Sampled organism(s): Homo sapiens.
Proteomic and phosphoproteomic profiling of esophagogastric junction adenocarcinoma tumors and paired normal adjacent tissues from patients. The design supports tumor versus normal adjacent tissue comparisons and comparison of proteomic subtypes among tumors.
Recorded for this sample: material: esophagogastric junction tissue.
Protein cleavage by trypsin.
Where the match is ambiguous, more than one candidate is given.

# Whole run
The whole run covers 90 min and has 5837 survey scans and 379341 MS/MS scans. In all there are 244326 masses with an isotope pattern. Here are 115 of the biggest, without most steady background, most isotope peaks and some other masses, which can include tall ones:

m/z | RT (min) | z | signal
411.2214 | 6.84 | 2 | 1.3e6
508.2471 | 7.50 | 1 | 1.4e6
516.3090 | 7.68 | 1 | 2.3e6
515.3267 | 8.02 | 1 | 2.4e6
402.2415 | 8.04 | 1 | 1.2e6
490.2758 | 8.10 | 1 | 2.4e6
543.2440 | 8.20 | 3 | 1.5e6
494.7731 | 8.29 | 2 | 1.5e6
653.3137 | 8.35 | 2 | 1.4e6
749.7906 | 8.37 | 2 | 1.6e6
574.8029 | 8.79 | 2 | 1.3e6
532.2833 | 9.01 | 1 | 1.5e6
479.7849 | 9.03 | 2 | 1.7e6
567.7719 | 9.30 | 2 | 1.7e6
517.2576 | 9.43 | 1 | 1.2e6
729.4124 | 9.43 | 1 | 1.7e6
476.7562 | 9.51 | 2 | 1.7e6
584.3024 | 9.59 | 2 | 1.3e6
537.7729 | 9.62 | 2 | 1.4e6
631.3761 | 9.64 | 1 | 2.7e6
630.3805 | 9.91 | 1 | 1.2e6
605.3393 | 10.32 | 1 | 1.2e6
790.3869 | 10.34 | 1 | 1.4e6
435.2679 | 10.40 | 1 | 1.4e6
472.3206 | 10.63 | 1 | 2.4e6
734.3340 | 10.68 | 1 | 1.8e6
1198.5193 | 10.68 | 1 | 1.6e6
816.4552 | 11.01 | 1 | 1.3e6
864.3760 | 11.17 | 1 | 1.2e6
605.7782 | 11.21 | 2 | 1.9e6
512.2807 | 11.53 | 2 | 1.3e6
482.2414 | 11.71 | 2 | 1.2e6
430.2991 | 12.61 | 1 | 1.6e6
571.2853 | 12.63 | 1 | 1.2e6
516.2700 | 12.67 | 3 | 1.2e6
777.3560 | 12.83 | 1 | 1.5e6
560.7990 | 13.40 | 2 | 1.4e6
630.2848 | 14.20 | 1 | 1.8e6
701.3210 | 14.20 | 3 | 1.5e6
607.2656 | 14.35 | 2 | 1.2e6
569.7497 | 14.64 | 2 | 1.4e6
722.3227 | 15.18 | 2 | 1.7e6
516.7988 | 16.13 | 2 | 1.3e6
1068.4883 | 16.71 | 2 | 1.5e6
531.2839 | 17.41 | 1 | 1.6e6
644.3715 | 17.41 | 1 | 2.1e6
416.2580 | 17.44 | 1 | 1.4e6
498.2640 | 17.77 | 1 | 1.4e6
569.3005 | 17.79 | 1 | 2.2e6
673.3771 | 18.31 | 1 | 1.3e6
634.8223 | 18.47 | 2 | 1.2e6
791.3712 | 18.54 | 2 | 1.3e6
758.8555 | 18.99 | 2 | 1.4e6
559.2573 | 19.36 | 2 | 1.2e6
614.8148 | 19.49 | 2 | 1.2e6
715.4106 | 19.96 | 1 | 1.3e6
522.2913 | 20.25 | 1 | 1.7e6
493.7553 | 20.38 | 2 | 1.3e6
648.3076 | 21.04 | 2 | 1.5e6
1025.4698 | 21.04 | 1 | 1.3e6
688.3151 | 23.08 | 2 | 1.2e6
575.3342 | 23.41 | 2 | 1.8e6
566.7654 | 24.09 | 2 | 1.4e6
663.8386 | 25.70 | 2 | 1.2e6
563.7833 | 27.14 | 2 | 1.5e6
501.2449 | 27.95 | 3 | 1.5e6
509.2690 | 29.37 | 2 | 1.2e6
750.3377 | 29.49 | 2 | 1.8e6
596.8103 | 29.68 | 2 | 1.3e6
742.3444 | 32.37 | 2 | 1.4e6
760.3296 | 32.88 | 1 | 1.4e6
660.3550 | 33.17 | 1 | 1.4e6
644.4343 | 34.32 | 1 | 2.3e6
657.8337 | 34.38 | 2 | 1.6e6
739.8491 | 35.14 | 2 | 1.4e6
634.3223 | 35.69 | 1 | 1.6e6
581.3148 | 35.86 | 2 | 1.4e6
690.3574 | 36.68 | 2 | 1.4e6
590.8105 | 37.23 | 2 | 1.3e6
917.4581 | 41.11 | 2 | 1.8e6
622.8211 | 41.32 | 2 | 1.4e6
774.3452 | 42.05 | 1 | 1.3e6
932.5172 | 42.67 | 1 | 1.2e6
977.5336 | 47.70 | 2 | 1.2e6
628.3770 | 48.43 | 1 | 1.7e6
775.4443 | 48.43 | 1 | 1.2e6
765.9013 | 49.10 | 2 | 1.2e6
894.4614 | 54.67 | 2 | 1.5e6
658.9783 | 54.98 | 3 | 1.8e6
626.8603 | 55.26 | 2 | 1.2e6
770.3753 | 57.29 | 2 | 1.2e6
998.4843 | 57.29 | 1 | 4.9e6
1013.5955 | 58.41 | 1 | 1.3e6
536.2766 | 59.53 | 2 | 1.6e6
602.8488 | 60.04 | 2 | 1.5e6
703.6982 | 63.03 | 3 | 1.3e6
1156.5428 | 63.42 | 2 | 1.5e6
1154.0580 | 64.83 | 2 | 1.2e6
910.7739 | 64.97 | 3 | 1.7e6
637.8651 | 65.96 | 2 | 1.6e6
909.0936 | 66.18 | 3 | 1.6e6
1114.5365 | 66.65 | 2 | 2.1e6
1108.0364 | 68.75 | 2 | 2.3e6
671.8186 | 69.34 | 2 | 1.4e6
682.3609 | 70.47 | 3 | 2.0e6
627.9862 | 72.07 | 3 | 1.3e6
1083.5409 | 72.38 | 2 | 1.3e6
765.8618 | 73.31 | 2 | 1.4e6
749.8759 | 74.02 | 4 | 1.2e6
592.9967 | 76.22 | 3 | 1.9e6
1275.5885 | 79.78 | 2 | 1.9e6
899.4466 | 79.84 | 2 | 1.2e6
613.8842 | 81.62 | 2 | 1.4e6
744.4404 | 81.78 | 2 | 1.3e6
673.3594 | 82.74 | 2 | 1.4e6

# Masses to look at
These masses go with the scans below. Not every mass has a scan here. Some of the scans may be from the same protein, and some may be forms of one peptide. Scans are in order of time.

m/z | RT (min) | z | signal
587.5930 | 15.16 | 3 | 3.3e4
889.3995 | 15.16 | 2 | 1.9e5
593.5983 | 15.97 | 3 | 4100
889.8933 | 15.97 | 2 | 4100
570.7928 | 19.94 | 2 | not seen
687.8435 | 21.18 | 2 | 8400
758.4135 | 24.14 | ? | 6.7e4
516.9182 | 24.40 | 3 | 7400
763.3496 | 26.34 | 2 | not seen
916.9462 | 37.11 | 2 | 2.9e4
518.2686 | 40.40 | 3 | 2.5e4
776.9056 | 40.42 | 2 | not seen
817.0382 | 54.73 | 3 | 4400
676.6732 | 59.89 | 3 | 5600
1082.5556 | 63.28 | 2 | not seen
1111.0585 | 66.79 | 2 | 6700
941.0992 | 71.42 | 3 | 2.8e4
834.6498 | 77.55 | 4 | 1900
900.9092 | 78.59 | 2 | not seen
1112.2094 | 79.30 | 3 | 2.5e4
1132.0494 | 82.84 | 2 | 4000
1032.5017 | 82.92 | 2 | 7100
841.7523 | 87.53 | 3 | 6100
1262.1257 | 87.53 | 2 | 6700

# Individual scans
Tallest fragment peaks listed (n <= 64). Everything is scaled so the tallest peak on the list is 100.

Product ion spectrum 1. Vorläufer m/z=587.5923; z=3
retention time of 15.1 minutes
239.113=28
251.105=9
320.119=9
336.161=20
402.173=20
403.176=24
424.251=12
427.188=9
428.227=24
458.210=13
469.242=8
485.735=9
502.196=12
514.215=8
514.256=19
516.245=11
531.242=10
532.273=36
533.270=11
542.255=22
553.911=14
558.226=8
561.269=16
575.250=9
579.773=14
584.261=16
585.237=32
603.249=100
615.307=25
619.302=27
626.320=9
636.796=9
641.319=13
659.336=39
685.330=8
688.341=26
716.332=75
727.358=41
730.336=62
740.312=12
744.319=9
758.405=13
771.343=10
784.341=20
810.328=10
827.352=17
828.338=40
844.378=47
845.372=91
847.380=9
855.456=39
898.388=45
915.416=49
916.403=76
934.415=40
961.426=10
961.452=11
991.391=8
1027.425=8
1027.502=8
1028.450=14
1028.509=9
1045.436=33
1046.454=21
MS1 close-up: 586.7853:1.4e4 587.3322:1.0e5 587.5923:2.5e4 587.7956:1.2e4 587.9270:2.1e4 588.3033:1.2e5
Proposed sequence: THYSNIEAN[-17.0265]ESEEVR
Confidence: likely
Fragment annotation:
239.113=28 b2
251.105=9 none
320.119=9 none
336.161=20 none
402.173=20 b3
403.176=24 none
424.251=12 none
427.188=9 none
428.227=24 none
458.210=13 none
469.242=8 none
485.735=9 none
502.196=12 none
514.215=8 y9-H2O++
514.256=19 y4-H2O
516.245=11 none
531.242=10 none
532.273=36 y4
533.270=11 none
542.255=22 none
553.911=14 y14+++
558.226=8 none
561.269=16 none
575.250=9 none
579.773=14 y10++
584.261=16 none
585.237=32 b5-H2O
603.249=100 b5
615.307=25 none
619.302=27 y5
626.320=9 none
636.796=9 y11++
641.319=13 none
659.336=39 none
685.330=8 none
688.341=26 a6
716.332=75 b6
727.358=41 none
730.336=62 y6-H2O
740.312=12 none
744.319=9 none
758.405=13 none
771.343=10 none
784.341=20 none
810.328=10 none
827.352=17 b7-H2O
828.338=40 b7-NH3
844.378=47 none
845.372=91 b7
847.380=9 none
855.456=39 none
898.388=45 b8-H2O
915.416=49 none
916.403=76 b8
934.415=40 none
961.426=10 none
961.452=11 none
991.391=8 none
1027.425=8 y9-H2O
1027.502=8 none
1028.450=14 none
1028.509=9 none
1045.436=33 y9
1046.454=21 none

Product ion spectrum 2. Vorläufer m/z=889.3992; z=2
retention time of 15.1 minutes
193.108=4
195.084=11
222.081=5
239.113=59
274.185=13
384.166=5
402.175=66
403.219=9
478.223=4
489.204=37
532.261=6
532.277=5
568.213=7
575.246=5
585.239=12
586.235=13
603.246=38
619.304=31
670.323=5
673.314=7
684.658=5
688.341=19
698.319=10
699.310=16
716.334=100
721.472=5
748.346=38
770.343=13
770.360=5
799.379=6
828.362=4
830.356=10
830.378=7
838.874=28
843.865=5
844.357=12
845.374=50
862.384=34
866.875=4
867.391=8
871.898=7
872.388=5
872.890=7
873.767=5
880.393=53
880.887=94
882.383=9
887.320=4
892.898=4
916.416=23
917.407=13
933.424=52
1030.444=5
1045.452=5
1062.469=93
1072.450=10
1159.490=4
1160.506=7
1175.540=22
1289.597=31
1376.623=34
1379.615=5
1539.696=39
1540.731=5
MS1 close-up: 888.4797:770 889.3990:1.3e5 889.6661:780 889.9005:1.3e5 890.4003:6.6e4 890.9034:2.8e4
Proposed sequence: THYSNIEANESEEVR
Confidence: confident
Fragment annotation:
193.108=4 none
195.084=11 none
222.081=5 none
239.113=59 b2
274.185=13 y2
384.166=5 b3-H2O
402.175=66 b3
403.219=9 none
478.223=4 none
489.204=37 b4
532.261=6 none
532.277=5 y4
568.213=7 none
575.246=5 none
585.239=12 b5-H2O
586.235=13 b5-NH3
603.246=38 b5
619.304=31 y5
670.323=5 none
673.314=7 none
684.658=5 none
688.341=19 a6
698.319=10 b6-H2O
699.310=16 b6-NH3
716.334=100 b6
721.472=5 none
748.346=38 y6
770.343=13 y13++
770.360=5 none
799.379=6 none
828.362=4 b7-NH3
830.356=10 y14-NH3++
830.378=7 none
838.874=28 y14++
843.865=5 none
844.357=12 none
845.374=50 b7
862.384=34 y7
866.875=4 none
867.391=8 none
871.898=7 none
872.388=5 none
872.890=7 none
873.767=5 none
880.393=53 prec-H2O++
880.887=94 prec-NH3++
882.383=9 none
887.320=4 none
892.898=4 none
916.416=23 b8
917.407=13 none
933.424=52 y8
1030.444=5 b9
1045.452=5 y9-NH3
1062.469=93 y9
1072.450=10 none
1159.490=4 b10
1160.506=7 none
1175.540=22 y10
1289.597=31 y11
1376.623=34 y12
1379.615=5 none
1539.696=39 y13
1540.731=5 none

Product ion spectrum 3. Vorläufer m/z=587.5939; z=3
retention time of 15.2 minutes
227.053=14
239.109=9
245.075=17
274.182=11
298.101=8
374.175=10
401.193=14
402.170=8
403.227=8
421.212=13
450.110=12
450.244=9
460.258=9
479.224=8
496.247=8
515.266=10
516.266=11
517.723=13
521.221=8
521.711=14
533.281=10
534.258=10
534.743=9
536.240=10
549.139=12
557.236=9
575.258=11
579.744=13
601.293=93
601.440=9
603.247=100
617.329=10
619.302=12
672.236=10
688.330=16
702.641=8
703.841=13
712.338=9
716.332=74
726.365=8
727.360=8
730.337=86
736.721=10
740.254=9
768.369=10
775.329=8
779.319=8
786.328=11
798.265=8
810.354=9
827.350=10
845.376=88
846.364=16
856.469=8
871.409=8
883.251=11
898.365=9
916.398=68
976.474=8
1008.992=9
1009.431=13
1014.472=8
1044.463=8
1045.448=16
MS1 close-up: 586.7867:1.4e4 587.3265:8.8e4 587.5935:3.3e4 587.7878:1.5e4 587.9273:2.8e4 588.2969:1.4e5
Compared with scan 2, the neutral mass is about 17.02 Da lighter. The peaks in common include that scan's b2, b3, b5, b6, b7, b8, y2 and y5. Moved by the same mass: scan 2's y9 to 1045.448.
Proposed sequence: THYSNIEAN[-17.0265]ESEEVR
Confidence: likely
Fragment annotation:
227.053=14 none
239.109=9 b2
245.075=17 none
274.182=11 y2
298.101=8 internal EAN[-17.0265]
374.175=10 a3
401.193=14 none
402.170=8 b3
403.227=8 y3
421.212=13 none
450.110=12 none
450.244=9 none
460.258=9 none
479.224=8 none
496.247=8 none
515.266=10 none
516.266=11 none
517.723=13 none
521.221=8 none
521.711=14 none
533.281=10 none
534.258=10 none
534.743=9 none
536.240=10 none
549.139=12 none
557.236=9 none
575.258=11 none
579.744=13 none
601.293=93 y5-H2O
601.440=9 none
603.247=100 b5
617.329=10 none
619.302=12 y5
672.236=10 none
688.330=16 none
702.641=8 none
703.841=13 none
712.338=9 none
716.332=74 b6
726.365=8 none
727.360=8 none
730.337=86 y6-H2O
736.721=10 none
740.254=9 none
768.369=10 none
775.329=8 none
779.319=8 none
786.328=11 none
798.265=8 none
810.354=9 none
827.350=10 y7-H2O
845.376=88 b7
846.364=16 none
856.469=8 none
871.409=8 none
883.251=11 none
898.365=9 none
916.398=68 b8
976.474=8 none
1008.992=9 none
1009.431=13 none
1014.472=8 none
1044.463=8 none
1045.448=16 y9

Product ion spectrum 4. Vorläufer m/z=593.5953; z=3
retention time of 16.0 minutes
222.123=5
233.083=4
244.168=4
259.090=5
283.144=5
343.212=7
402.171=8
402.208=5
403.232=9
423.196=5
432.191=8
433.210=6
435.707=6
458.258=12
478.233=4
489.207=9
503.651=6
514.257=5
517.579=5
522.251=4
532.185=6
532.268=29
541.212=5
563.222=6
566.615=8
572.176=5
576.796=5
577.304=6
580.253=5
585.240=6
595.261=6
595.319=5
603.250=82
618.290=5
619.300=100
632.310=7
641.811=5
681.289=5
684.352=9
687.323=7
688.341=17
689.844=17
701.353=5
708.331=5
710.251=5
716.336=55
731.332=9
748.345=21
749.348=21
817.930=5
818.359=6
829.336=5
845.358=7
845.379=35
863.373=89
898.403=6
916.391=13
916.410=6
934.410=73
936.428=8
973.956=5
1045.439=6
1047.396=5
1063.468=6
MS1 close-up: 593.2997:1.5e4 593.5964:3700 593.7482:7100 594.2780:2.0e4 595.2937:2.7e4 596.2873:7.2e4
Relative to scan 2, the neutral mass is about 0.98 Da heavier. Shared peaks include scan 2's b4, b5, b6, b7, b8, y4, y5 and y6. Moved by the same mass: scan 2's y7 to 863.373, y8 to 934.410, y9 to 1063.468.
Proposed sequence: THYSNIEAN[+0.9840]ESEEVR
Confidence: confident
Fragment annotation:
222.123=5 none
233.083=4 none
244.168=4 none
259.090=5 internal EE
283.144=5 none
343.212=7 none
402.171=8 b3
402.208=5 none
403.232=9 y3
423.196=5 b7++
432.191=8 y7++
433.210=6 none
435.707=6 none
458.258=12 none
478.233=4 none
489.207=9 b4
503.651=6 none
514.257=5 y4-H2O
517.579=5 none
522.251=4 none
532.185=6 none
532.268=29 y4
541.212=5 none
563.222=6 none
566.615=8 none
572.176=5 none
576.796=5 none
577.304=6 none
580.253=5 y10-NH3++
585.240=6 b5-H2O
595.261=6 none
595.319=5 none
603.250=82 b5
618.290=5 none
619.300=100 y5
632.310=7 none
641.811=5 none
681.289=5 none
684.352=9 none
687.323=7 none
688.341=17 a6
689.844=17 none
701.353=5 none
708.331=5 none
710.251=5 none
716.336=55 b6
731.332=9 y6-NH3
748.345=21 y6
749.348=21 none
817.930=5 none
818.359=6 none
829.336=5 none
845.358=7 y7-H2O
845.379=35 b7
863.373=89 y7
898.403=6 b8-H2O
916.391=13 none
916.410=6 b8
934.410=73 y8
936.428=8 none
973.956=5 none
1045.439=6 y9-H2O
1047.396=5 none
1063.468=6 y9

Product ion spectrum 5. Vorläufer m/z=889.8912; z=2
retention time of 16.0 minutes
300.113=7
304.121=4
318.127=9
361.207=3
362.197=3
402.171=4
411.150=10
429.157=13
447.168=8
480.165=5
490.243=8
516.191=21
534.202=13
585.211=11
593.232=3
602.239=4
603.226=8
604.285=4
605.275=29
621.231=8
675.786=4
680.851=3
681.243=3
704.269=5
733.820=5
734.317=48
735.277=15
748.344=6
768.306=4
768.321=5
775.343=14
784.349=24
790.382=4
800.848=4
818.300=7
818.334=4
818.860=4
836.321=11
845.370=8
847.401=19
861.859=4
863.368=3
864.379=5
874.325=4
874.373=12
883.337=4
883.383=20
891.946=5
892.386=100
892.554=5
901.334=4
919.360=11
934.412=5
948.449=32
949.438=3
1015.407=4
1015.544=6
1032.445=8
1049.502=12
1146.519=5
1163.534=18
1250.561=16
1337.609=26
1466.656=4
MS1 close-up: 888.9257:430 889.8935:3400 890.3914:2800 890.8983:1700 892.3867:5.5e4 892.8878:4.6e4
Proposed sequence: THYSNIEAN[+0.9840]ESEEVR
Confidence: possible
Fragment annotation:
300.113=7 none
304.121=4 none
318.127=9 none
361.207=3 none
362.197=3 none
402.171=4 b3
411.150=10 none
429.157=13 none
447.168=8 none
480.165=5 none
490.243=8 none
516.191=21 none
534.202=13 none
585.211=11 none
593.232=3 none
602.239=4 none
603.226=8 none
604.285=4 none
605.275=29 none
621.231=8 none
675.786=4 none
680.851=3 none
681.243=3 none
704.269=5 none
733.820=5 none
734.317=48 none
735.277=15 none
748.344=6 y6
768.306=4 none
768.321=5 none
775.343=14 none
784.349=24 none
790.382=4 none
800.848=4 none
818.300=7 none
818.334=4 none
818.860=4 none
836.321=11 none
845.370=8 b7
847.401=19 none
861.859=4 none
863.368=3 y7
864.379=5 none
874.325=4 none
874.373=12 none
883.337=4 none
883.383=20 none
891.946=5 none
892.386=100 none
892.554=5 none
901.334=4 none
919.360=11 none
934.412=5 y8
948.449=32 none
949.438=3 none
1015.407=4 none
1015.544=6 none
1032.445=8 none
1049.502=12 none
1146.519=5 none
1163.534=18 none
1250.561=16 none
1337.609=26 none
1466.656=4 none

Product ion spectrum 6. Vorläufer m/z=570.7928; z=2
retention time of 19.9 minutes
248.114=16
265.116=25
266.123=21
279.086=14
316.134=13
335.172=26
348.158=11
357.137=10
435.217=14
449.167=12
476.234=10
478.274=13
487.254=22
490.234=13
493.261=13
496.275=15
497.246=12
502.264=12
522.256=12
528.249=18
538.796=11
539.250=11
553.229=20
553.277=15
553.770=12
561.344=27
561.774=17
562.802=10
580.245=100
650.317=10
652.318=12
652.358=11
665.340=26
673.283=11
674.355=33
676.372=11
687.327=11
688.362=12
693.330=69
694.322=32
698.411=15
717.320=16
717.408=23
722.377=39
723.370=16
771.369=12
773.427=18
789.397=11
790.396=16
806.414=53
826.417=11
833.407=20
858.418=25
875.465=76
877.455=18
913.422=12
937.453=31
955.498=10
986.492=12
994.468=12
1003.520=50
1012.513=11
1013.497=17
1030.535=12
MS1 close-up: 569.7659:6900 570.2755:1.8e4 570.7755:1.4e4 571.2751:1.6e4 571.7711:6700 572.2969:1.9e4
Proposed sequence: HQAENLLMGK
Confidence: confident
Fragment annotation:
248.114=16 b2-H2O
265.116=25 none
266.123=21 b2
279.086=14 none
316.134=13 none
335.172=26 y3
348.158=11 none
357.137=10 none
435.217=14 none
449.167=12 none
476.234=10 none
478.274=13 none
487.254=22 none
490.234=13 none
493.261=13 y9-H2O++
496.275=15 none
497.246=12 none
502.264=12 y9++
522.256=12 none
528.249=18 none
538.796=11 none
539.250=11 none
553.229=20 none
553.277=15 none
553.770=12 none
561.344=27 y5
561.774=17 none
562.802=10 none
580.245=100 b5
650.317=10 none
652.318=12 none
652.358=11 none
665.340=26 none
673.283=11 none
674.355=33 none
676.372=11 none
687.327=11 none
688.362=12 none
693.330=69 b6
694.322=32 none
698.411=15 none
717.320=16 none
717.408=23 none
722.377=39 none
723.370=16 none
771.369=12 none
773.427=18 none
789.397=11 none
790.396=16 none
806.414=53 b7
826.417=11 none
833.407=20 none
858.418=25 none
875.465=76 y8
877.455=18 none
913.422=12 none
937.453=31 b8
955.498=10 none
986.492=12 y9-NH3
994.468=12 b9
1003.520=50 y9
1012.513=11 none
1013.497=17 none
1030.535=12 none

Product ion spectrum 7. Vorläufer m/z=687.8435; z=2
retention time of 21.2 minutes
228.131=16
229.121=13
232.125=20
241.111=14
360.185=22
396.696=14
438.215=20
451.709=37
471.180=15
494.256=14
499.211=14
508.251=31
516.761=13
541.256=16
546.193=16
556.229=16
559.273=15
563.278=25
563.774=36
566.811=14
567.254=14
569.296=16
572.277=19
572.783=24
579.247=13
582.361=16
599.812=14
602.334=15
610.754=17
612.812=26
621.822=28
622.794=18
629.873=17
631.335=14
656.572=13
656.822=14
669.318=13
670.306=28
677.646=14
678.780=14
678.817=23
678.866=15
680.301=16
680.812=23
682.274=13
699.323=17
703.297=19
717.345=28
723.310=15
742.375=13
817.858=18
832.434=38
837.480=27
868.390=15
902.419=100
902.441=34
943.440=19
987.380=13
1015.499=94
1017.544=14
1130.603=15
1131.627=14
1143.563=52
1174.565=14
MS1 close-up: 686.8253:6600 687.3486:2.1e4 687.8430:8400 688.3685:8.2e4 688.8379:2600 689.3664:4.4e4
Proposed sequence: SLDKDGTGQIQVN
Confidence: confident
Fragment annotation:
228.131=16 internal QV
229.121=13 none
232.125=20 y2
241.111=14 none
360.185=22 y3
396.696=14 none
438.215=20 none
451.709=37 b9++
471.180=15 none
494.256=14 none
499.211=14 none
508.251=31 b10++
516.761=13 none
541.256=16 b5-H2O
546.193=16 none
556.229=16 none
559.273=15 b5
563.278=25 b11-H2O++
563.774=36 b11-NH3++
566.811=14 none
567.254=14 none
569.296=16 none
572.277=19 b11++
572.783=24 b11++ iso1
579.247=13 none
582.361=16 none
599.812=14 none
602.334=15 none
610.754=17 none
612.812=26 b12-H2O++
621.822=28 b12++
622.794=18 none
629.873=17 none
631.335=14 none
656.572=13 none
656.822=14 none
669.318=13 none
670.306=28 none
677.646=14 none
678.780=14 none
678.817=23 none
678.866=15 none
680.301=16 none
680.812=23 none
682.274=13 none
699.323=17 b7-H2O
703.297=19 none
717.345=28 b7
723.310=15 none
742.375=13 y7-NH3
817.858=18 none
832.434=38 none
837.480=27 none
868.390=15 none
902.419=100 b9
902.441=34 none
943.440=19 none
987.380=13 none
1015.499=94 b10
1017.544=14 none
1130.603=15 none
1131.627=14 none
1143.563=52 b11
1174.565=14 y11

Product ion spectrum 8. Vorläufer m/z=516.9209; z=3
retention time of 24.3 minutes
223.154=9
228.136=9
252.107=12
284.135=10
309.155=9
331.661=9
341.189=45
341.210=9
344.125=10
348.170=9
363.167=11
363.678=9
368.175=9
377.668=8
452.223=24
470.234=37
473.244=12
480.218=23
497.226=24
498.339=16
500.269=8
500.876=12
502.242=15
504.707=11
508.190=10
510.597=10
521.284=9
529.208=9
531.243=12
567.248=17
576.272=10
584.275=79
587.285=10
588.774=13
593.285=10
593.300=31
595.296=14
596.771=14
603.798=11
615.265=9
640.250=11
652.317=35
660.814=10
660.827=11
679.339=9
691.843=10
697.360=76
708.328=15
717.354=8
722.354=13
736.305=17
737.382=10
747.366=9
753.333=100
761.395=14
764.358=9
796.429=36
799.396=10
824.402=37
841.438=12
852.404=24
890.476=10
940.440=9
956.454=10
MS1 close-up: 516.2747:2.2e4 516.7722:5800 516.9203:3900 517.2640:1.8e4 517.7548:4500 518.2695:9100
Proposed sequence: DLNHIC[+57.0215]VINEHGK
Confidence: confident
Fragment annotation:
223.154=9 none
228.136=9 internal LN
252.107=12 internal NH
284.135=10 y5-NH3++
309.155=9 none
331.661=9 none
341.189=45 y3
341.210=9 none
344.125=10 none
348.170=9 none
363.167=11 none
363.678=9 none
368.175=9 none
377.668=8 none
452.223=24 y4-H2O
470.234=37 y4
473.244=12 none
480.218=23 b4
497.226=24 none
498.339=16 none
500.269=8 none
500.876=12 none
502.242=15 none
504.707=11 none
508.190=10 none
510.597=10 none
521.284=9 none
529.208=9 none
531.243=12 none
567.248=17 y5-NH3
576.272=10 b5-NH3
584.275=79 y5
587.285=10 none
588.774=13 none
593.285=10 none
593.300=31 b5
595.296=14 y10-NH3++
596.771=14 none
603.798=11 y10++
615.265=9 none
640.250=11 none
652.317=35 y11-NH3++
660.814=10 none
660.827=11 y11++
679.339=9 y6-H2O
691.843=10 none
697.360=76 y6
708.328=15 none
717.354=8 none
722.354=13 none
736.305=17 b6-NH3
737.382=10 none
747.366=9 none
753.333=100 b6
761.395=14 none
764.358=9 none
796.429=36 y7
799.396=10 none
824.402=37 a7
841.438=12 none
852.404=24 b7
890.476=10 none
940.440=9 none
956.454=10 y8

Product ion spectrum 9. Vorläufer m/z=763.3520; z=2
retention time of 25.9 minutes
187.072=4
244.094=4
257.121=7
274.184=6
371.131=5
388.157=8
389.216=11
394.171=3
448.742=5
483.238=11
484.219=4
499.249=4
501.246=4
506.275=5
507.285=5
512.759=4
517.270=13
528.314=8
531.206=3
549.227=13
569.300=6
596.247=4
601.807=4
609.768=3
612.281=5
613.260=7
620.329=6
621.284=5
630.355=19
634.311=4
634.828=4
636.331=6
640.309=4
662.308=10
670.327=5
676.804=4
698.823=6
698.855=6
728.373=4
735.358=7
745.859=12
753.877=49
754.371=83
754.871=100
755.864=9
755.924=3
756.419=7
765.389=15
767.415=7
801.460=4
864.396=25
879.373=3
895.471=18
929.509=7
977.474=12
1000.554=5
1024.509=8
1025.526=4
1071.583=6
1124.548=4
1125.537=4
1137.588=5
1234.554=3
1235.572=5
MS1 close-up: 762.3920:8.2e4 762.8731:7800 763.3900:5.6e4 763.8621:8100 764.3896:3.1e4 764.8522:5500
Proposed sequence: DASQFIEDNPHPR
Confidence: probable
Fragment annotation:
187.072=4 b2
244.094=4 none
257.121=7 none
274.184=6 none
371.131=5 none
388.157=8 none
389.216=11 none
394.171=3 none
448.742=5 none
483.238=11 none
484.219=4 none
499.249=4 none
501.246=4 none
506.275=5 y4
507.285=5 none
512.759=4 none
517.270=13 none
528.314=8 none
531.206=3 none
549.227=13 b5
569.300=6 none
596.247=4 none
601.807=4 none
609.768=3 none
612.281=5 none
613.260=7 none
620.329=6 y5
621.284=5 none
630.355=19 none
634.311=4 none
634.828=4 none
636.331=6 none
640.309=4 none
662.308=10 b6
670.327=5 y11++
676.804=4 none
698.823=6 none
698.855=6 none
728.373=4 none
735.358=7 y6
745.859=12 none
753.877=49 none
754.371=83 none
754.871=100 none
755.864=9 none
755.924=3 none
756.419=7 none
765.389=15 none
767.415=7 none
801.460=4 none
864.396=25 y7
879.373=3 none
895.471=18 none
929.509=7 none
977.474=12 y8
1000.554=5 none
1024.509=8 none
1025.526=4 none
1071.583=6 none
1124.548=4 y9
1125.537=4 none
1137.588=5 none
1234.554=3 none
1235.572=5 y10-NH3
Apparently also in the isolation window: QQMLEQHLQDVR, charge 2, m/z 762.88; its peaks: y3 389.216, b4 501.246, y4 517.270, y5 630.355, y6 767.415, y7 895.471

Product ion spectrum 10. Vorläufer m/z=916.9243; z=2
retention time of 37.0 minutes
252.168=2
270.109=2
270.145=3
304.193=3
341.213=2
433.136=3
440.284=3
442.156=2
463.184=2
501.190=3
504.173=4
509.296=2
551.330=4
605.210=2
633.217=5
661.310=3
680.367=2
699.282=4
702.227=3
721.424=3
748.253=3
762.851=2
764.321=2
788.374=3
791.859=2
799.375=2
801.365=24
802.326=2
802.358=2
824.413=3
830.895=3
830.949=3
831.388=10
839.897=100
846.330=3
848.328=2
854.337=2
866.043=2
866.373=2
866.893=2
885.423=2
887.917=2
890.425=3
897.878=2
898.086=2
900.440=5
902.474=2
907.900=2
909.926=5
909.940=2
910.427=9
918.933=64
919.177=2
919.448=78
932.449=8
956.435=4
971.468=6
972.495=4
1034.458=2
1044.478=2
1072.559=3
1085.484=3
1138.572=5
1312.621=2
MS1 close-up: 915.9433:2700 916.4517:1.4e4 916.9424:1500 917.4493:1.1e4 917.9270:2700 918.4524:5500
Proposed sequence: none found

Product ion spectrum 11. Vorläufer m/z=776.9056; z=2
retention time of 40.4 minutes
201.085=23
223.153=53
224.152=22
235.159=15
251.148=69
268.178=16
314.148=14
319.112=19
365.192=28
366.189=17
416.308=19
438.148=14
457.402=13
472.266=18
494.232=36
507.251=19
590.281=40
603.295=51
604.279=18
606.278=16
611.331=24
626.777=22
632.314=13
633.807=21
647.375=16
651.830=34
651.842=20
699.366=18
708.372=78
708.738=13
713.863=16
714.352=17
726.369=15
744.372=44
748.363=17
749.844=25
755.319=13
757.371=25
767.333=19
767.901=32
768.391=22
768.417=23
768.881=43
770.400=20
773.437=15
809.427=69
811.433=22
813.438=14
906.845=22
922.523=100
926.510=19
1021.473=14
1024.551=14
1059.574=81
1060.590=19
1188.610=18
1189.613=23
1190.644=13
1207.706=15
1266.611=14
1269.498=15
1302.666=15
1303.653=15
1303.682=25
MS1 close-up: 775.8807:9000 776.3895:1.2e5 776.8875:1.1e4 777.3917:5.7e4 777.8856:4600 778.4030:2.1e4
Proposed sequence: HLNEHLYNMIIR
Confidence: confident
Fragment annotation:
201.085=23 none
223.153=53 a2
224.152=22 none
235.159=15 none
251.148=69 b2
268.178=16 none
314.148=14 none
319.112=19 none
365.192=28 b3
366.189=17 none
416.308=19 none
438.148=14 none
457.402=13 none
472.266=18 none
494.232=36 b4
507.251=19 none
590.281=40 none
603.295=51 none
604.279=18 none
606.278=16 none
611.331=24 none
626.777=22 none
632.314=13 none
633.807=21 none
647.375=16 none
651.830=34 y10++
651.842=20 none
699.366=18 y11-H2O++
708.372=78 y11++
708.738=13 none
713.863=16 none
714.352=17 none
726.369=15 b6-H2O
744.372=44 b6
748.363=17 none
749.844=25 none
755.319=13 none
757.371=25 none
767.333=19 none
767.901=32 prec-H2O++
768.391=22 prec-NH3++
768.417=23 none
768.881=43 none
770.400=20 none
773.437=15 none
809.427=69 y6
811.433=22 none
813.438=14 none
906.845=22 none
922.523=100 none
926.510=19 none
1021.473=14 b8
1024.551=14 none
1059.574=81 y8
1060.590=19 none
1188.610=18 y9
1189.613=23 y9 iso1
1190.644=13 none
1207.706=15 none
1266.611=14 none
1269.498=15 none
1302.666=15 none
1303.653=15 none
1303.682=25 none

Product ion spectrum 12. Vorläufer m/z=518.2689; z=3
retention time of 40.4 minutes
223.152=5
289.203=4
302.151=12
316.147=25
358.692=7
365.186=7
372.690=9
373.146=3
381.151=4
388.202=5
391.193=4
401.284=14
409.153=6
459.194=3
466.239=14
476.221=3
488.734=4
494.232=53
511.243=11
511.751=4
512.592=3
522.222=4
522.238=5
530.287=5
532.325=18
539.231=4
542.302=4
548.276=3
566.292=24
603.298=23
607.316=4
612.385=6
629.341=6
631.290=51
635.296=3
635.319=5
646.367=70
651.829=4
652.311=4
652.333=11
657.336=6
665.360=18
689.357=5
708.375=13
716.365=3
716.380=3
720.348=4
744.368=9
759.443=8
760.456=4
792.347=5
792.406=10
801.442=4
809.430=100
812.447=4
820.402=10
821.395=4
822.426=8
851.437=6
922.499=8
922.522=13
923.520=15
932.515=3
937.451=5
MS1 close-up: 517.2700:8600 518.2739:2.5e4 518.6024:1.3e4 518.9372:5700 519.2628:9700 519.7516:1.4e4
Same neutral mass as scan 11, at another charge and at about the same time. The peaks in common include scan 11's b3, b4, b6, y6, y10++ and y11++.
Proposed sequence: HLNEHLYNMIIR
Confidence: confident
Fragment annotation:
223.152=5 a2
289.203=4 none
302.151=12 none
316.147=25 b5++
358.692=7 none
365.186=7 b3
372.690=9 b6++
373.146=3 none
381.151=4 internal NEH
388.202=5 none
391.193=4 internal LYN
401.284=14 y3
409.153=6 internal YNM
459.194=3 none
466.239=14 a4
476.221=3 b4-H2O
488.734=4 none
494.232=53 b4
511.243=11 b8++
511.751=4 none
512.592=3 prec-NH3+++
522.222=4 none
522.238=5 internal LYNM
530.287=5 y8++
532.325=18 y4
539.231=4 none
542.302=4 none
548.276=3 none
566.292=24 none
603.298=23 a5
607.316=4 none
612.385=6 none
629.341=6 y5-NH3
631.290=51 b5
635.296=3 none
635.319=5 none
646.367=70 y5
651.829=4 y10++
652.311=4 none
652.333=11 none
657.336=6 none
665.360=18 none
689.357=5 none
708.375=13 y11++
716.365=3 none
716.380=3 a6
720.348=4 none
744.368=9 b6
759.443=8 none
760.456=4 none
792.347=5 none
792.406=10 y6-NH3
801.442=4 none
809.430=100 y6
812.447=4 none
820.402=10 none
821.395=4 none
822.426=8 none
851.437=6 none
922.499=8 none
922.522=13 none
923.520=15 none
932.515=3 none
937.451=5 none

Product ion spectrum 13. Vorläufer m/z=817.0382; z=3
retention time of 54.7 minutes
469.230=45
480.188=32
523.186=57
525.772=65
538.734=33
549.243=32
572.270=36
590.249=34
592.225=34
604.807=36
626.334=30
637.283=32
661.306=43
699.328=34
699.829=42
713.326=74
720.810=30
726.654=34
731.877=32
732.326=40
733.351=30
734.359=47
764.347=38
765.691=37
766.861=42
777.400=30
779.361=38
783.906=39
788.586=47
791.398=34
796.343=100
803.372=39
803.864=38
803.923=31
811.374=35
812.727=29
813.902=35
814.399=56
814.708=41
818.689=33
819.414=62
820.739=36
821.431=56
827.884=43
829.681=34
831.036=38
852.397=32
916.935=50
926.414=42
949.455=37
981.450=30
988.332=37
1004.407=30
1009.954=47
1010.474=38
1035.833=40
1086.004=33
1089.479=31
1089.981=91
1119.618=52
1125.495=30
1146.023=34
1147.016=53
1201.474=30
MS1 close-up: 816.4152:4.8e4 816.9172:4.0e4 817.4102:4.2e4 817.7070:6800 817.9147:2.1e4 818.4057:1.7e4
Proposed sequence: SALC[+57.0215]GEQVHILGC[+57.0215]EVSEEEFR
Confidence: probable
Fragment annotation:
469.230=45 none
480.188=32 none
523.186=57 none
525.772=65 none
538.734=33 none
549.243=32 none
572.270=36 none
590.249=34 none
592.225=34 none
604.807=36 b11++
626.334=30 none
637.283=32 none
661.306=43 none
699.328=34 none
699.829=42 none
713.326=74 b13++
720.810=30 none
726.654=34 y18+++
731.877=32 none
732.326=40 none
733.351=30 none
734.359=47 none
764.347=38 y19+++
765.691=37 none
766.861=42 none
777.400=30 none
779.361=38 none
783.906=39 none
788.586=47 none
791.398=34 none
796.343=100 y6
803.372=39 none
803.864=38 none
803.923=31 none
811.374=35 prec-NH3+++
812.727=29 none
813.902=35 none
814.399=56 none
814.708=41 none
818.689=33 none
819.414=62 none
820.739=36 none
821.431=56 none
827.884=43 none
829.681=34 none
831.036=38 none
852.397=32 y14++
916.935=50 none
926.414=42 b17-H2O++
949.455=37 none
981.450=30 none
988.332=37 none
1004.407=30 none
1009.954=47 none
1010.474=38 none
1035.833=40 none
1086.004=33 none
1089.479=31 y18++
1089.981=91 none
1119.618=52 none
1125.495=30 none
1146.023=34 y19++
1147.016=53 none
1201.474=30 none

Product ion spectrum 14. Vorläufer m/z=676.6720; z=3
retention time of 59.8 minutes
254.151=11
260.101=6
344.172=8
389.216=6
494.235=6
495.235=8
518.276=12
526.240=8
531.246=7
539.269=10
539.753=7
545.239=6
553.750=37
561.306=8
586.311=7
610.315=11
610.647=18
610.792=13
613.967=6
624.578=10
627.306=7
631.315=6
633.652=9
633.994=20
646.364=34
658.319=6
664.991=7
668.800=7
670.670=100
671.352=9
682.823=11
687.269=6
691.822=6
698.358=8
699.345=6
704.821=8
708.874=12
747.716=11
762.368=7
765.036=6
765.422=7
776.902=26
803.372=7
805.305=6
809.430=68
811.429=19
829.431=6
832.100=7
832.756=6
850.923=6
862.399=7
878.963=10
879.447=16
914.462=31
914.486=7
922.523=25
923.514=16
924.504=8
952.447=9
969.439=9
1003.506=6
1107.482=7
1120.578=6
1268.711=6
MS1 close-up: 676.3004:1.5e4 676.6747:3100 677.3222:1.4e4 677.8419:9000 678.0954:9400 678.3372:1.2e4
Against scan 12, the neutral mass is about 475.21 Da heavier. Recurring here: scan 12's y5 and y6. Moved by the same mass, divided by the ion's charge: that scan's b4 to 969.439 (b9 here), b5++ to 553.750 (b10++ here).
Proposed sequence: EAAGFHLNEHLYNMIIR
Confidence: probable
Fragment annotation:
254.151=11 none
260.101=6 none
344.172=8 none
389.216=6 none
494.235=6 internal HLNE
495.235=8 none
518.276=12 none
526.240=8 none
531.246=7 none
539.269=10 none
539.753=7 none
545.239=6 b10-NH3++
553.750=37 b10++
561.306=8 none
586.311=7 none
610.315=11 none
610.647=18 none
610.792=13 none
613.967=6 none
624.578=10 none
627.306=7 none
631.315=6 none
633.652=9 none
633.994=20 none
646.364=34 y5
658.319=6 none
664.991=7 none
668.800=7 none
670.670=100 prec-H2O+++
671.352=9 none
682.823=11 b12-H2O++
687.269=6 none
691.822=6 b12++
698.358=8 none
699.345=6 none
704.821=8 none
708.874=12 none
747.716=11 none
762.368=7 none
765.036=6 none
765.422=7 none
776.902=26 y12++
803.372=7 none
805.305=6 none
809.430=68 y6
811.429=19 none
829.431=6 none
832.100=7 none
832.756=6 none
850.923=6 none
862.399=7 b15-NH3++
878.963=10 y14++
879.447=16 none
914.462=31 y15++
914.486=7 none
922.523=25 y7
923.514=16 none
924.504=8 none
952.447=9 none
969.439=9 b9
1003.506=6 none
1107.482=7 none
1120.578=6 none
1268.711=6 none

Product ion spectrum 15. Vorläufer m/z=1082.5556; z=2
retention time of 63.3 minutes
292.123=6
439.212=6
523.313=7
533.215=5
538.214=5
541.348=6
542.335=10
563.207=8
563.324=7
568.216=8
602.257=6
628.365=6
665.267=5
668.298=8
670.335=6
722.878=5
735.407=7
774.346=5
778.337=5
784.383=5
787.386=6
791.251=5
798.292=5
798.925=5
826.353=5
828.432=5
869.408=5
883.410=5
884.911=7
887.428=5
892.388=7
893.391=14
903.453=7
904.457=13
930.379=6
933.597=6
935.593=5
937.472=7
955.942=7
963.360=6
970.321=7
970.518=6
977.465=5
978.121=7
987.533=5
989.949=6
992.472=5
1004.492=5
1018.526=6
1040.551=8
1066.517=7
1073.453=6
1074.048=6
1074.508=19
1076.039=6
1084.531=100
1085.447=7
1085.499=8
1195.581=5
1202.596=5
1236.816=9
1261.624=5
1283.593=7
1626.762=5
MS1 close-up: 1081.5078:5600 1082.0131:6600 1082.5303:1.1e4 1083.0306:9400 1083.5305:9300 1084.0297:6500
Proposed sequence: GVISAISEAAAQYNPEPPPPR
Confidence: possible
Fragment annotation:
292.123=6 none
439.212=6 none
523.313=7 b6-H2O
533.215=5 none
538.214=5 none
541.348=6 none
542.335=10 none
563.207=8 none
563.324=7 y5
568.216=8 none
602.257=6 none
628.365=6 b7
665.267=5 none
668.298=8 none
670.335=6 none
722.878=5 none
735.407=7 none
774.346=5 none
778.337=5 none
784.383=5 none
787.386=6 none
791.251=5 none
798.292=5 none
798.925=5 none
826.353=5 none
828.432=5 b9
869.408=5 none
883.410=5 none
884.911=7 none
887.428=5 none
892.388=7 none
893.391=14 none
903.453=7 y8
904.457=13 y17++
930.379=6 none
933.597=6 none
935.593=5 none
937.472=7 none
955.942=7 none
963.360=6 none
970.321=7 none
970.518=6 b11
977.465=5 none
978.121=7 none
987.533=5 none
989.949=6 none
992.472=5 none
1004.492=5 y19++
1018.526=6 none
1040.551=8 none
1066.517=7 y9
1073.453=6 none
1074.048=6 prec-NH3++
1074.508=19 none
1076.039=6 none
1084.531=100 none
1085.447=7 none
1085.499=8 none
1195.581=5 none
1202.596=5 none
1236.816=9 none
1261.624=5 b13
1283.593=7 none
1626.762=5 none

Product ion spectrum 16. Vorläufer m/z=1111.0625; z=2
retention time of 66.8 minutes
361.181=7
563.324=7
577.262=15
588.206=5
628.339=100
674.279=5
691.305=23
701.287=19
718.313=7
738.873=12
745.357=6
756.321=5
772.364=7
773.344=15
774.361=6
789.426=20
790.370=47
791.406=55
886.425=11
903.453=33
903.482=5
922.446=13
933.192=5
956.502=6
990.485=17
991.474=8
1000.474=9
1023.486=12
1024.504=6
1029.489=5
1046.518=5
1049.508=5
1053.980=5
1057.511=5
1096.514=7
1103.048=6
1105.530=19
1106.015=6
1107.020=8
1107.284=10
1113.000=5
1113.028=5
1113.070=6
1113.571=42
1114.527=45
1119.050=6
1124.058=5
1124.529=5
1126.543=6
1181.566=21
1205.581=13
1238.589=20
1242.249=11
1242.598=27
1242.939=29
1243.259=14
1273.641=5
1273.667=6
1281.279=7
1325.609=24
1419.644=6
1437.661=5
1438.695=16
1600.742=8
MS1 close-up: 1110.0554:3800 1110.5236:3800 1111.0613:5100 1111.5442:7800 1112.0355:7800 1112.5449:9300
Proposed sequence: GGVISAISEAAAQYNPEPPPPR
Confidence: possible
Fragment annotation:
361.181=7 none
563.324=7 y5
577.262=15 none
588.206=5 none
628.339=100 none
674.279=5 none
691.305=23 none
701.287=19 none
718.313=7 none
738.873=12 none
745.357=6 none
756.321=5 none
772.364=7 none
773.344=15 none
774.361=6 none
789.426=20 y7
790.370=47 none
791.406=55 none
886.425=11 y8-NH3
903.453=33 none
903.482=5 y8
922.446=13 none
933.192=5 none
956.502=6 b11
990.485=17 none
991.474=8 none
1000.474=9 none
1023.486=12 none
1024.504=6 none
1029.489=5 none
1046.518=5 none
1049.508=5 y9-NH3
1053.980=5 none
1057.511=5 none
1096.514=7 none
1103.048=6 none
1105.530=19 none
1106.015=6 none
1107.020=8 none
1107.284=10 none
1113.000=5 none
1113.028=5 none
1113.070=6 none
1113.571=42 none
1114.527=45 none
1119.050=6 none
1124.058=5 none
1124.529=5 none
1126.543=6 none
1181.566=21 none
1205.581=13 none
1238.589=20 none
1242.249=11 none
1242.598=27 none
1242.939=29 none
1243.259=14 none
1273.641=5 none
1273.667=6 none
1281.279=7 none
1325.609=24 none
1419.644=6 none
1437.661=5 none
1438.695=16 none
1600.742=8 none

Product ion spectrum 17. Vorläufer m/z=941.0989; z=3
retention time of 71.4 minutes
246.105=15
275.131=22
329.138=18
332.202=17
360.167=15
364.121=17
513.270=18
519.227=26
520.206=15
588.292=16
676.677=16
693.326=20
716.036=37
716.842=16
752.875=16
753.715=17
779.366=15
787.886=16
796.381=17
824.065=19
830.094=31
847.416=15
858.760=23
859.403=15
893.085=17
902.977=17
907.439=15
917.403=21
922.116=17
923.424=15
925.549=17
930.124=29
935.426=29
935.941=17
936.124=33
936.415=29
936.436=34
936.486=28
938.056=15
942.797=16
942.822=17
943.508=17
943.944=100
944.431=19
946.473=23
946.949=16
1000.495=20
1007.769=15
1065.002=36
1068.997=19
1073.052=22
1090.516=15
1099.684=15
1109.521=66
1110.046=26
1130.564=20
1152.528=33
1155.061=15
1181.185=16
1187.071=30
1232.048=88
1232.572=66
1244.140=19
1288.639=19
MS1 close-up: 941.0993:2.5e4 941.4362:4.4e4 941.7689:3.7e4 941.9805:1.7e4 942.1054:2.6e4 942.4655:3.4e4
Proposed sequence: SGTIC[+57.0215]SSELPGAFEAAGFHLNEHLYN
Confidence: likely
Fragment annotation:
246.105=15 b3
275.131=22 none
329.138=18 none
332.202=17 none
360.167=15 none
364.121=17 none
513.270=18 none
519.227=26 b5
520.206=15 none
588.292=16 none
676.677=16 none
693.326=20 y12++
716.036=37 none
716.842=16 none
752.875=16 none
753.715=17 none
779.366=15 none
787.886=16 none
796.381=17 none
824.065=19 none
830.094=31 none
847.416=15 none
858.760=23 none
859.403=15 y23+++
893.085=17 y24+++
902.977=17 none
907.439=15 none
917.403=21 b9-H2O
922.116=17 none
923.424=15 none
925.549=17 none
930.124=29 none
935.426=29 b9
935.941=17 none
936.124=33 none
936.415=29 none
936.436=34 none
936.486=28 none
938.056=15 none
942.797=16 none
942.822=17 none
943.508=17 none
943.944=100 y17++
944.431=19 none
946.473=23 none
946.949=16 none
1000.495=20 y18++
1007.769=15 none
1065.002=36 y19++
1068.997=19 none
1073.052=22 none
1090.516=15 none
1099.684=15 none
1109.521=66 none
1110.046=26 none
1130.564=20 none
1152.528=33 none
1155.061=15 none
1181.185=16 none
1187.071=30 none
1232.048=88 y22++
1232.572=66 none
1244.140=19 none
1288.639=19 none

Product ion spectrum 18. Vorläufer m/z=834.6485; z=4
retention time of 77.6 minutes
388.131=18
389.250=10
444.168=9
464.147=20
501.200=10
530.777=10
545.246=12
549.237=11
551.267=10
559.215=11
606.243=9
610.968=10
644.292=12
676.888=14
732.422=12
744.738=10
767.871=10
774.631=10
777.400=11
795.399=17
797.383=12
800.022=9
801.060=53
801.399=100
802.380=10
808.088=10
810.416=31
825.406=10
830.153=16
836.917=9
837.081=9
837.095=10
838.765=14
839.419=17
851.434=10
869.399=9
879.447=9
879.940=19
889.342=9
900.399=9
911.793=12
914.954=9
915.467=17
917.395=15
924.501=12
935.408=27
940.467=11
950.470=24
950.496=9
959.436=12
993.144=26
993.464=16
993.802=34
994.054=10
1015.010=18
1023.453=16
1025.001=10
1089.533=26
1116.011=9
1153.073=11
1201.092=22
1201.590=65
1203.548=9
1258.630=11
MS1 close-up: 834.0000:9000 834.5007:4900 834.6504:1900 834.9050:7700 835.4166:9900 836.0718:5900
Proposed sequence: SGTIC[+57.0215]SSELPGAFEAAGFHLNEHLYN[+0.9840]MIIR
Confidence: likely
Fragment annotation:
388.131=18 none
389.250=10 none
444.168=9 none
464.147=20 internal C[+57.0215]SSE
501.200=10 none
530.777=10 y8++
545.246=12 none
549.237=11 none
551.267=10 none
559.215=11 none
606.243=9 b6
610.968=10 none
644.292=12 none
676.888=14 none
732.422=12 none
744.738=10 none
767.871=10 none
774.631=10 none
777.400=11 y12++
795.399=17 none
797.383=12 none
800.022=9 none
801.060=53 y21+++
801.399=100 y21+++ iso1
802.380=10 none
808.088=10 none
810.416=31 y6
825.406=10 none
830.153=16 prec-H2O++++
836.917=9 none
837.081=9 none
837.095=10 none
838.765=14 y22+++
839.419=17 none
851.434=10 none
869.399=9 none
879.447=9 y14++
879.940=19 none
889.342=9 none
900.399=9 none
911.793=12 none
914.954=9 y15++
915.467=17 none
917.395=15 b9-H2O
924.501=12 none
935.408=27 b9
940.467=11 none
950.470=24 y16++
950.496=9 none
959.436=12 none
993.144=26 y26+++
993.464=16 none
993.802=34 none
994.054=10 none
1015.010=18 y17++
1023.453=16 none
1025.001=10 none
1089.533=26 none
1116.011=9 none
1153.073=11 none
1201.092=22 y21++
1201.590=65 none
1203.548=9 none
1258.630=11 none

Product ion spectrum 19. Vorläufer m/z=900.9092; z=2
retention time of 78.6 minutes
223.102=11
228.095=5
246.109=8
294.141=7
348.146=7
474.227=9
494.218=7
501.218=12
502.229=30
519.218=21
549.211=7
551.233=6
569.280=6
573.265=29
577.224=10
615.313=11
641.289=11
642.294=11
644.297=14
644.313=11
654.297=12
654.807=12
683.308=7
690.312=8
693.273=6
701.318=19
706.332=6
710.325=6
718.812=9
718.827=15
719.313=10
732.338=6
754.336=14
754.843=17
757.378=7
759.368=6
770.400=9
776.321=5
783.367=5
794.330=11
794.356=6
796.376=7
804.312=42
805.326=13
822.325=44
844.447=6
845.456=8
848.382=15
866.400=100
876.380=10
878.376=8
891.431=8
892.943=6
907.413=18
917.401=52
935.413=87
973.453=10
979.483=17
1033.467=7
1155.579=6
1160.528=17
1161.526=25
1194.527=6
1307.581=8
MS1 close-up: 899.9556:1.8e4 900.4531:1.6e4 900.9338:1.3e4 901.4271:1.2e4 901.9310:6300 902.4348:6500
Proposed sequence: SGTIC[+57.0215]SSELPGAFEAAGF
Confidence: probable
Fragment annotation:
223.102=11 y2
228.095=5 b3-H2O
246.109=8 b3
294.141=7 y3
348.146=7 none
474.227=9 none
494.218=7 y5
501.218=12 b5-H2O
502.229=30 internal PGAFE
519.218=21 b5
549.211=7 none
551.233=6 none
569.280=6 none
573.265=29 internal PGAFEA
577.224=10 none
615.313=11 none
641.289=11 y6
642.294=11 none
644.297=14 none
644.313=11 none
654.297=12 none
654.807=12 none
683.308=7 none
690.312=8 none
693.273=6 b7
701.318=19 none
706.332=6 none
710.325=6 none
718.812=9 none
718.827=15 none
719.313=10 none
732.338=6 none
754.336=14 none
754.843=17 none
757.378=7 none
759.368=6 none
770.400=9 none
776.321=5 none
783.367=5 none
794.330=11 a8
794.356=6 none
796.376=7 none
804.312=42 b8-H2O
805.326=13 none
822.325=44 b8
844.447=6 none
845.456=8 none
848.382=15 y9-H2O
866.400=100 y9
876.380=10 none
878.376=8 none
891.431=8 none
892.943=6 none
907.413=18 a9
917.401=52 b9-H2O
935.413=87 b9
973.453=10 none
979.483=17 y10
1033.467=7 none
1155.579=6 none
1160.528=17 b12
1161.526=25 b12 iso1
1194.527=6 none
1307.581=8 b13

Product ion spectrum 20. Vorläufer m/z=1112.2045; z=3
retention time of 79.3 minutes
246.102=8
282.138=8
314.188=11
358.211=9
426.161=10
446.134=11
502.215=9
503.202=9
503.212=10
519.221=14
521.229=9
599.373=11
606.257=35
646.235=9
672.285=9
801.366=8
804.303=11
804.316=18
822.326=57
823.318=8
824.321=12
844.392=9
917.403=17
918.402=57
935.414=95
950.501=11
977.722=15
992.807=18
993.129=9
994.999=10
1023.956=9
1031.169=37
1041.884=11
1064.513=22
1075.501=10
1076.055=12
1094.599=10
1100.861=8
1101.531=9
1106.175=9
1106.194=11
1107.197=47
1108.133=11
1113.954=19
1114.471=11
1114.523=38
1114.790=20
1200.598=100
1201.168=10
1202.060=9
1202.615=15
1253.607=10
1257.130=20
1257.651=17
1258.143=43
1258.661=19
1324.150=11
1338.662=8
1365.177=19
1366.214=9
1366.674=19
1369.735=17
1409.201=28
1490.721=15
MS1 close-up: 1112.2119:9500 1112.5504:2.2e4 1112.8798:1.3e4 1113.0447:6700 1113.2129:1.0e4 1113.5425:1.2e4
Compared with scan 19, this peptide measures about 1533.79 Da heavier. The peaks in common include scan 19's b5, b8 and b9.
Proposed sequence: SGTIC[+57.0215]SSELPGAFEAAGFHLNEHLYNMIIR
Confidence: possible
Fragment annotation:
246.102=8 none
282.138=8 none
314.188=11 none
358.211=9 none
426.161=10 none
446.134=11 none
502.215=9 none
503.202=9 none
503.212=10 none
519.221=14 b5
521.229=9 none
599.373=11 none
606.257=35 b6
646.235=9 none
672.285=9 none
801.366=8 none
804.303=11 none
804.316=18 b8-H2O
822.326=57 b8
823.318=8 none
824.321=12 none
844.392=9 none
917.403=17 b9-H2O
918.402=57 none
935.414=95 b9
950.501=11 none
977.722=15 none
992.807=18 none
993.129=9 none
994.999=10 none
1023.956=9 none
1031.169=37 none
1041.884=11 none
1064.513=22 none
1075.501=10 none
1076.055=12 none
1094.599=10 none
1100.861=8 none
1101.531=9 none
1106.175=9 none
1106.194=11 prec-H2O+++
1107.197=47 none
1108.133=11 none
1113.954=19 none
1114.471=11 none
1114.523=38 none
1114.790=20 none
1200.598=100 y21++
1201.168=10 none
1202.060=9 none
1202.615=15 none
1253.607=10 none
1257.130=20 y22++
1257.651=17 none
1258.143=43 none
1258.661=19 none
1324.150=11 none
1338.662=8 none
1365.177=19 y24++
1366.214=9 none
1366.674=19 none
1369.735=17 none
1409.201=28 none
1490.721=15 none

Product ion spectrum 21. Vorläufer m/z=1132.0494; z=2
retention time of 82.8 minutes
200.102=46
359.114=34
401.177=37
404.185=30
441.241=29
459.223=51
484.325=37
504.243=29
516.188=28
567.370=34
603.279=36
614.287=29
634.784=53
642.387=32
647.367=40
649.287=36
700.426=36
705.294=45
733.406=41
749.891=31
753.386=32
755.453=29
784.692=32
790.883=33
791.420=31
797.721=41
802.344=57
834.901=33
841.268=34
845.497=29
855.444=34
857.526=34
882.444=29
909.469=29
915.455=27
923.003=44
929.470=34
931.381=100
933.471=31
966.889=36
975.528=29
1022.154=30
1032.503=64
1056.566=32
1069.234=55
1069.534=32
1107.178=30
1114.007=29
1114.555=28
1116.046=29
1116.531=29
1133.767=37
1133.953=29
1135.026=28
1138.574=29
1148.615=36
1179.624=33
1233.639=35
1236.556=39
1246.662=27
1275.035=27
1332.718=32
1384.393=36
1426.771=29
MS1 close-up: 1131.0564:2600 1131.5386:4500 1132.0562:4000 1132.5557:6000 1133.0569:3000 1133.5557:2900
Proposed sequence: AQLAGDDMEVSATELMNILNK
Confidence: possible
Fragment annotation:
200.102=46 b2
359.114=34 none
401.177=37 none
404.185=30 none
441.241=29 b5
459.223=51 none
484.325=37 none
504.243=29 none
516.188=28 none
567.370=34 none
603.279=36 none
614.287=29 none
634.784=53 none
642.387=32 none
647.367=40 none
649.287=36 none
700.426=36 none
705.294=45 none
733.406=41 none
749.891=31 none
753.386=32 none
755.453=29 none
784.692=32 none
790.883=33 none
791.420=31 none
797.721=41 none
802.344=57 b8
834.901=33 none
841.268=34 none
845.497=29 y7
855.444=34 none
857.526=34 none
882.444=29 none
909.469=29 none
915.455=27 none
923.003=44 none
929.470=34 none
931.381=100 b9
933.471=31 none
966.889=36 none
975.528=29 none
1022.154=30 none
1032.503=64 y19++
1056.566=32 none
1069.234=55 none
1069.534=32 none
1107.178=30 none
1114.007=29 none
1114.555=28 none
1116.046=29 none
1116.531=29 none
1133.767=37 none
1133.953=29 none
1135.026=28 none
1138.574=29 none
1148.615=36 none
1179.624=33 none
1233.639=35 y11
1236.556=39 none
1246.662=27 none
1275.035=27 none
1332.718=32 y12
1384.393=36 none
1426.771=29 none

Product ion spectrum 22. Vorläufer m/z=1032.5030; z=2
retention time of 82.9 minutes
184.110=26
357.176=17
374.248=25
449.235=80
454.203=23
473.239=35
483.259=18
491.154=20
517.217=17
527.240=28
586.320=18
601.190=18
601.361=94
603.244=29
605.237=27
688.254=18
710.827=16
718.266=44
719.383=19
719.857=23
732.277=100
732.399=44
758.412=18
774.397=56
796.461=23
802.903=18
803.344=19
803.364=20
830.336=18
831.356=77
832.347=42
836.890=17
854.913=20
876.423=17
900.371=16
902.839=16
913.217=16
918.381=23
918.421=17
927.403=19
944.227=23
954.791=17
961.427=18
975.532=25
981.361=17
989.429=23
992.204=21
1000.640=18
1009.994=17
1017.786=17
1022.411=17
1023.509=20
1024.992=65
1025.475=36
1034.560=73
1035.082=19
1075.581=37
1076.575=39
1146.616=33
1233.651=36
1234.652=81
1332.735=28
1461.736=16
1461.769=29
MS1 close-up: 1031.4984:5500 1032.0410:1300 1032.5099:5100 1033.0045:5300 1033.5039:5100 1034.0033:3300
Proposed sequence: LAGDDMEVSATELMNILNK
Confidence: probable
Fragment annotation:
184.110=26 none
357.176=17 b4
374.248=25 none
449.235=80 none
454.203=23 none
473.239=35 none
483.259=18 none
491.154=20 none
517.217=17 none
527.240=28 none
586.320=18 none
601.190=18 none
601.361=94 y5
603.244=29 b6
605.237=27 none
688.254=18 none
710.827=16 none
718.266=44 none
719.383=19 none
719.857=23 none
732.277=100 b7
732.399=44 y6
758.412=18 none
774.397=56 none
796.461=23 none
802.903=18 none
803.344=19 none
803.364=20 a8
830.336=18 none
831.356=77 b8
832.347=42 none
836.890=17 none
854.913=20 none
876.423=17 none
900.371=16 b9-H2O
902.839=16 none
913.217=16 none
918.381=23 b9
918.421=17 none
927.403=19 none
944.227=23 none
954.791=17 none
961.427=18 a10
975.532=25 none
981.361=17 none
989.429=23 b10
992.204=21 none
1000.640=18 none
1009.994=17 none
1017.786=17 none
1022.411=17 none
1023.509=20 prec-H2O++
1024.992=65 none
1025.475=36 none
1034.560=73 none
1035.082=19 none
1075.581=37 y9
1076.575=39 y9 iso1
1146.616=33 y10
1233.651=36 y11
1234.652=81 none
1332.735=28 y12
1461.736=16 none
1461.769=29 y13

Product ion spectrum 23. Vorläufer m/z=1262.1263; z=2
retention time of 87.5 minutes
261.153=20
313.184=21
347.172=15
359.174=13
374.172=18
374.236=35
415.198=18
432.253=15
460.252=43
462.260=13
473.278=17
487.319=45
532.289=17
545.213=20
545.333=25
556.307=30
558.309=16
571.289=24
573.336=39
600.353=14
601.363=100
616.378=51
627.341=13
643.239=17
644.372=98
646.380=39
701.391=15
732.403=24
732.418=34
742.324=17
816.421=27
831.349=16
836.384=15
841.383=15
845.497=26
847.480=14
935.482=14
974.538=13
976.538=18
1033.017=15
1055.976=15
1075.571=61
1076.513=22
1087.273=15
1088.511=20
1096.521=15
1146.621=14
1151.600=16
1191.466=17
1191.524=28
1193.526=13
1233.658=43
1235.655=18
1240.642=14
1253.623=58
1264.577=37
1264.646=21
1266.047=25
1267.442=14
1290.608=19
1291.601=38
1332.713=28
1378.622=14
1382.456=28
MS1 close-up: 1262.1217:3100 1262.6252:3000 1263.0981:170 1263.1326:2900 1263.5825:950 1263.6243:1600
Relative to scan 22, the neutral mass is about 459.25 Da heavier. Recurring here: that scan's y5, y6, y9, y10, y11 and y12. Moved by the same mass: that scan's b4 to 816.421 (b8 here), b7 to 1191.524 (b11 here), b8 to 1290.608 (b12 here).
Proposed sequence: LFAQLAGDDMEVSATELMNILNK
Confidence: confident
Fragment annotation:
261.153=20 y2
313.184=21 internal AQL
347.172=15 none
359.174=13 internal LMN
374.172=18 internal ELM
374.236=35 y3
415.198=18 none
432.253=15 none
460.252=43 b4
462.260=13 none
473.278=17 none
487.319=45 y4
532.289=17 none
545.213=20 none
545.333=25 none
556.307=30 b5-NH3
558.309=16 none
571.289=24 none
573.336=39 b5
600.353=14 none
601.363=100 y5
616.378=51 a6
627.341=13 b6-NH3
643.239=17 none
644.372=98 b6
646.380=39 none
701.391=15 b7
732.403=24 y6
732.418=34 none
742.324=17 none
816.421=27 b8
831.349=16 none
836.384=15 none
841.383=15 none
845.497=26 y7
847.480=14 none
935.482=14 none
974.538=13 y8
976.538=18 none
1033.017=15 none
1055.976=15 none
1075.571=61 y9
1076.513=22 none
1087.273=15 none
1088.511=20 none
1096.521=15 y20++
1146.621=14 y10
1151.600=16 none
1191.466=17 none
1191.524=28 b11
1193.526=13 none
1233.658=43 y11
1235.655=18 none
1240.642=14 none
1253.623=58 prec-NH3++
1264.577=37 none
1264.646=21 none
1266.047=25 none
1267.442=14 none
1290.608=19 b12
1291.601=38 none
1332.713=28 y12
1378.622=14 none
1382.456=28 none

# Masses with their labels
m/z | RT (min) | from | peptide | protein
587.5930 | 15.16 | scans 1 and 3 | THYSNIEAN[-17.0265]ESEEVR (uncertain) | CAPNS1, if the peptide is right
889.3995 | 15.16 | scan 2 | THYSNIEANESEEVR | CAPNS1
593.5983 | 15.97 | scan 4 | THYSNIEAN[+0.9840]ESEEVR | CAPNS1
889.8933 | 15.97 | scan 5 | THYSNIEAN[+0.9840]ESEEVR (only a guess) | CAPNS1, if the peptide is right
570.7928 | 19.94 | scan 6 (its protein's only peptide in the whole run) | HQAENLLMGK | GRAP2 (rests on one peptide)
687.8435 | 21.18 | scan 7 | SLDKDGTGQIQVN | CAPNS1
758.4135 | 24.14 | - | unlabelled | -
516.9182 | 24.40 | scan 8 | DLNHIC[+57.0215]VINEHGK | PRTFDC1
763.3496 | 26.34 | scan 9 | DASQFIEDNPHPR | WDR35
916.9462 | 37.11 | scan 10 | unlabelled | -
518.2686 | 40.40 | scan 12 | HLNEHLYNMIIR | CAPNS1
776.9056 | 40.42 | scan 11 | HLNEHLYNMIIR | CAPNS1
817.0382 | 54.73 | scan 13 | SALC[+57.0215]GEQVHILGC[+57.0215]EVSEEEFR | ELP5
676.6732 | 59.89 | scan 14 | EAAGFHLNEHLYNMIIR | CAPNS1
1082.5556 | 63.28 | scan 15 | GVISAISEAAAQYNPEPPPPR (uncertain) | CAPNS1, if the peptide is right
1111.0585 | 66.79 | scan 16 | GGVISAISEAAAQYNPEPPPPR (uncertain) | CAPNS1, if the peptide is right
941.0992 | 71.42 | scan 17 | SGTIC[+57.0215]SSELPGAFEAAGFHLNEHLYN (uncertain) | CAPNS1, if the peptide is right
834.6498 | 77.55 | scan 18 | SGTIC[+57.0215]SSELPGAFEAAGFHLNEHLYN[+0.9840]MIIR (uncertain) | CAPNS1, if the peptide is right
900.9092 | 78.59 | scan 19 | SGTIC[+57.0215]SSELPGAFEAAGF | CAPNS1
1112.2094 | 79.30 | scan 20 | SGTIC[+57.0215]SSELPGAFEAAGFHLNEHLYNMIIR (uncertain) | CAPNS1, if the peptide is right
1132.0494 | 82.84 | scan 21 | AQLAGDDMEVSATELMNILNK (uncertain) | CAPNS1, if the peptide is right
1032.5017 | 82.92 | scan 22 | LAGDDMEVSATELMNILNK | CAPNS1
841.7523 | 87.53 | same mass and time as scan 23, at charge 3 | LFAQLAGDDMEVSATELMNILNK | CAPNS1
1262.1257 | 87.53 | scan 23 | LFAQLAGDDMEVSATELMNILNK | CAPNS1

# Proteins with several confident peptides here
- Scans 2, 4, 7, 11, 12, 14, 19, 22 and 23: 7 peptides of Calpain small subunit 1 (CAPNS1, P04632). These scans cover residues 85-99, 104-126, 186-215 and 245-257 of its 268 residues. Scans 1, 3, 5, 15, 16, 17, 18, 20 and 21 may belong here too.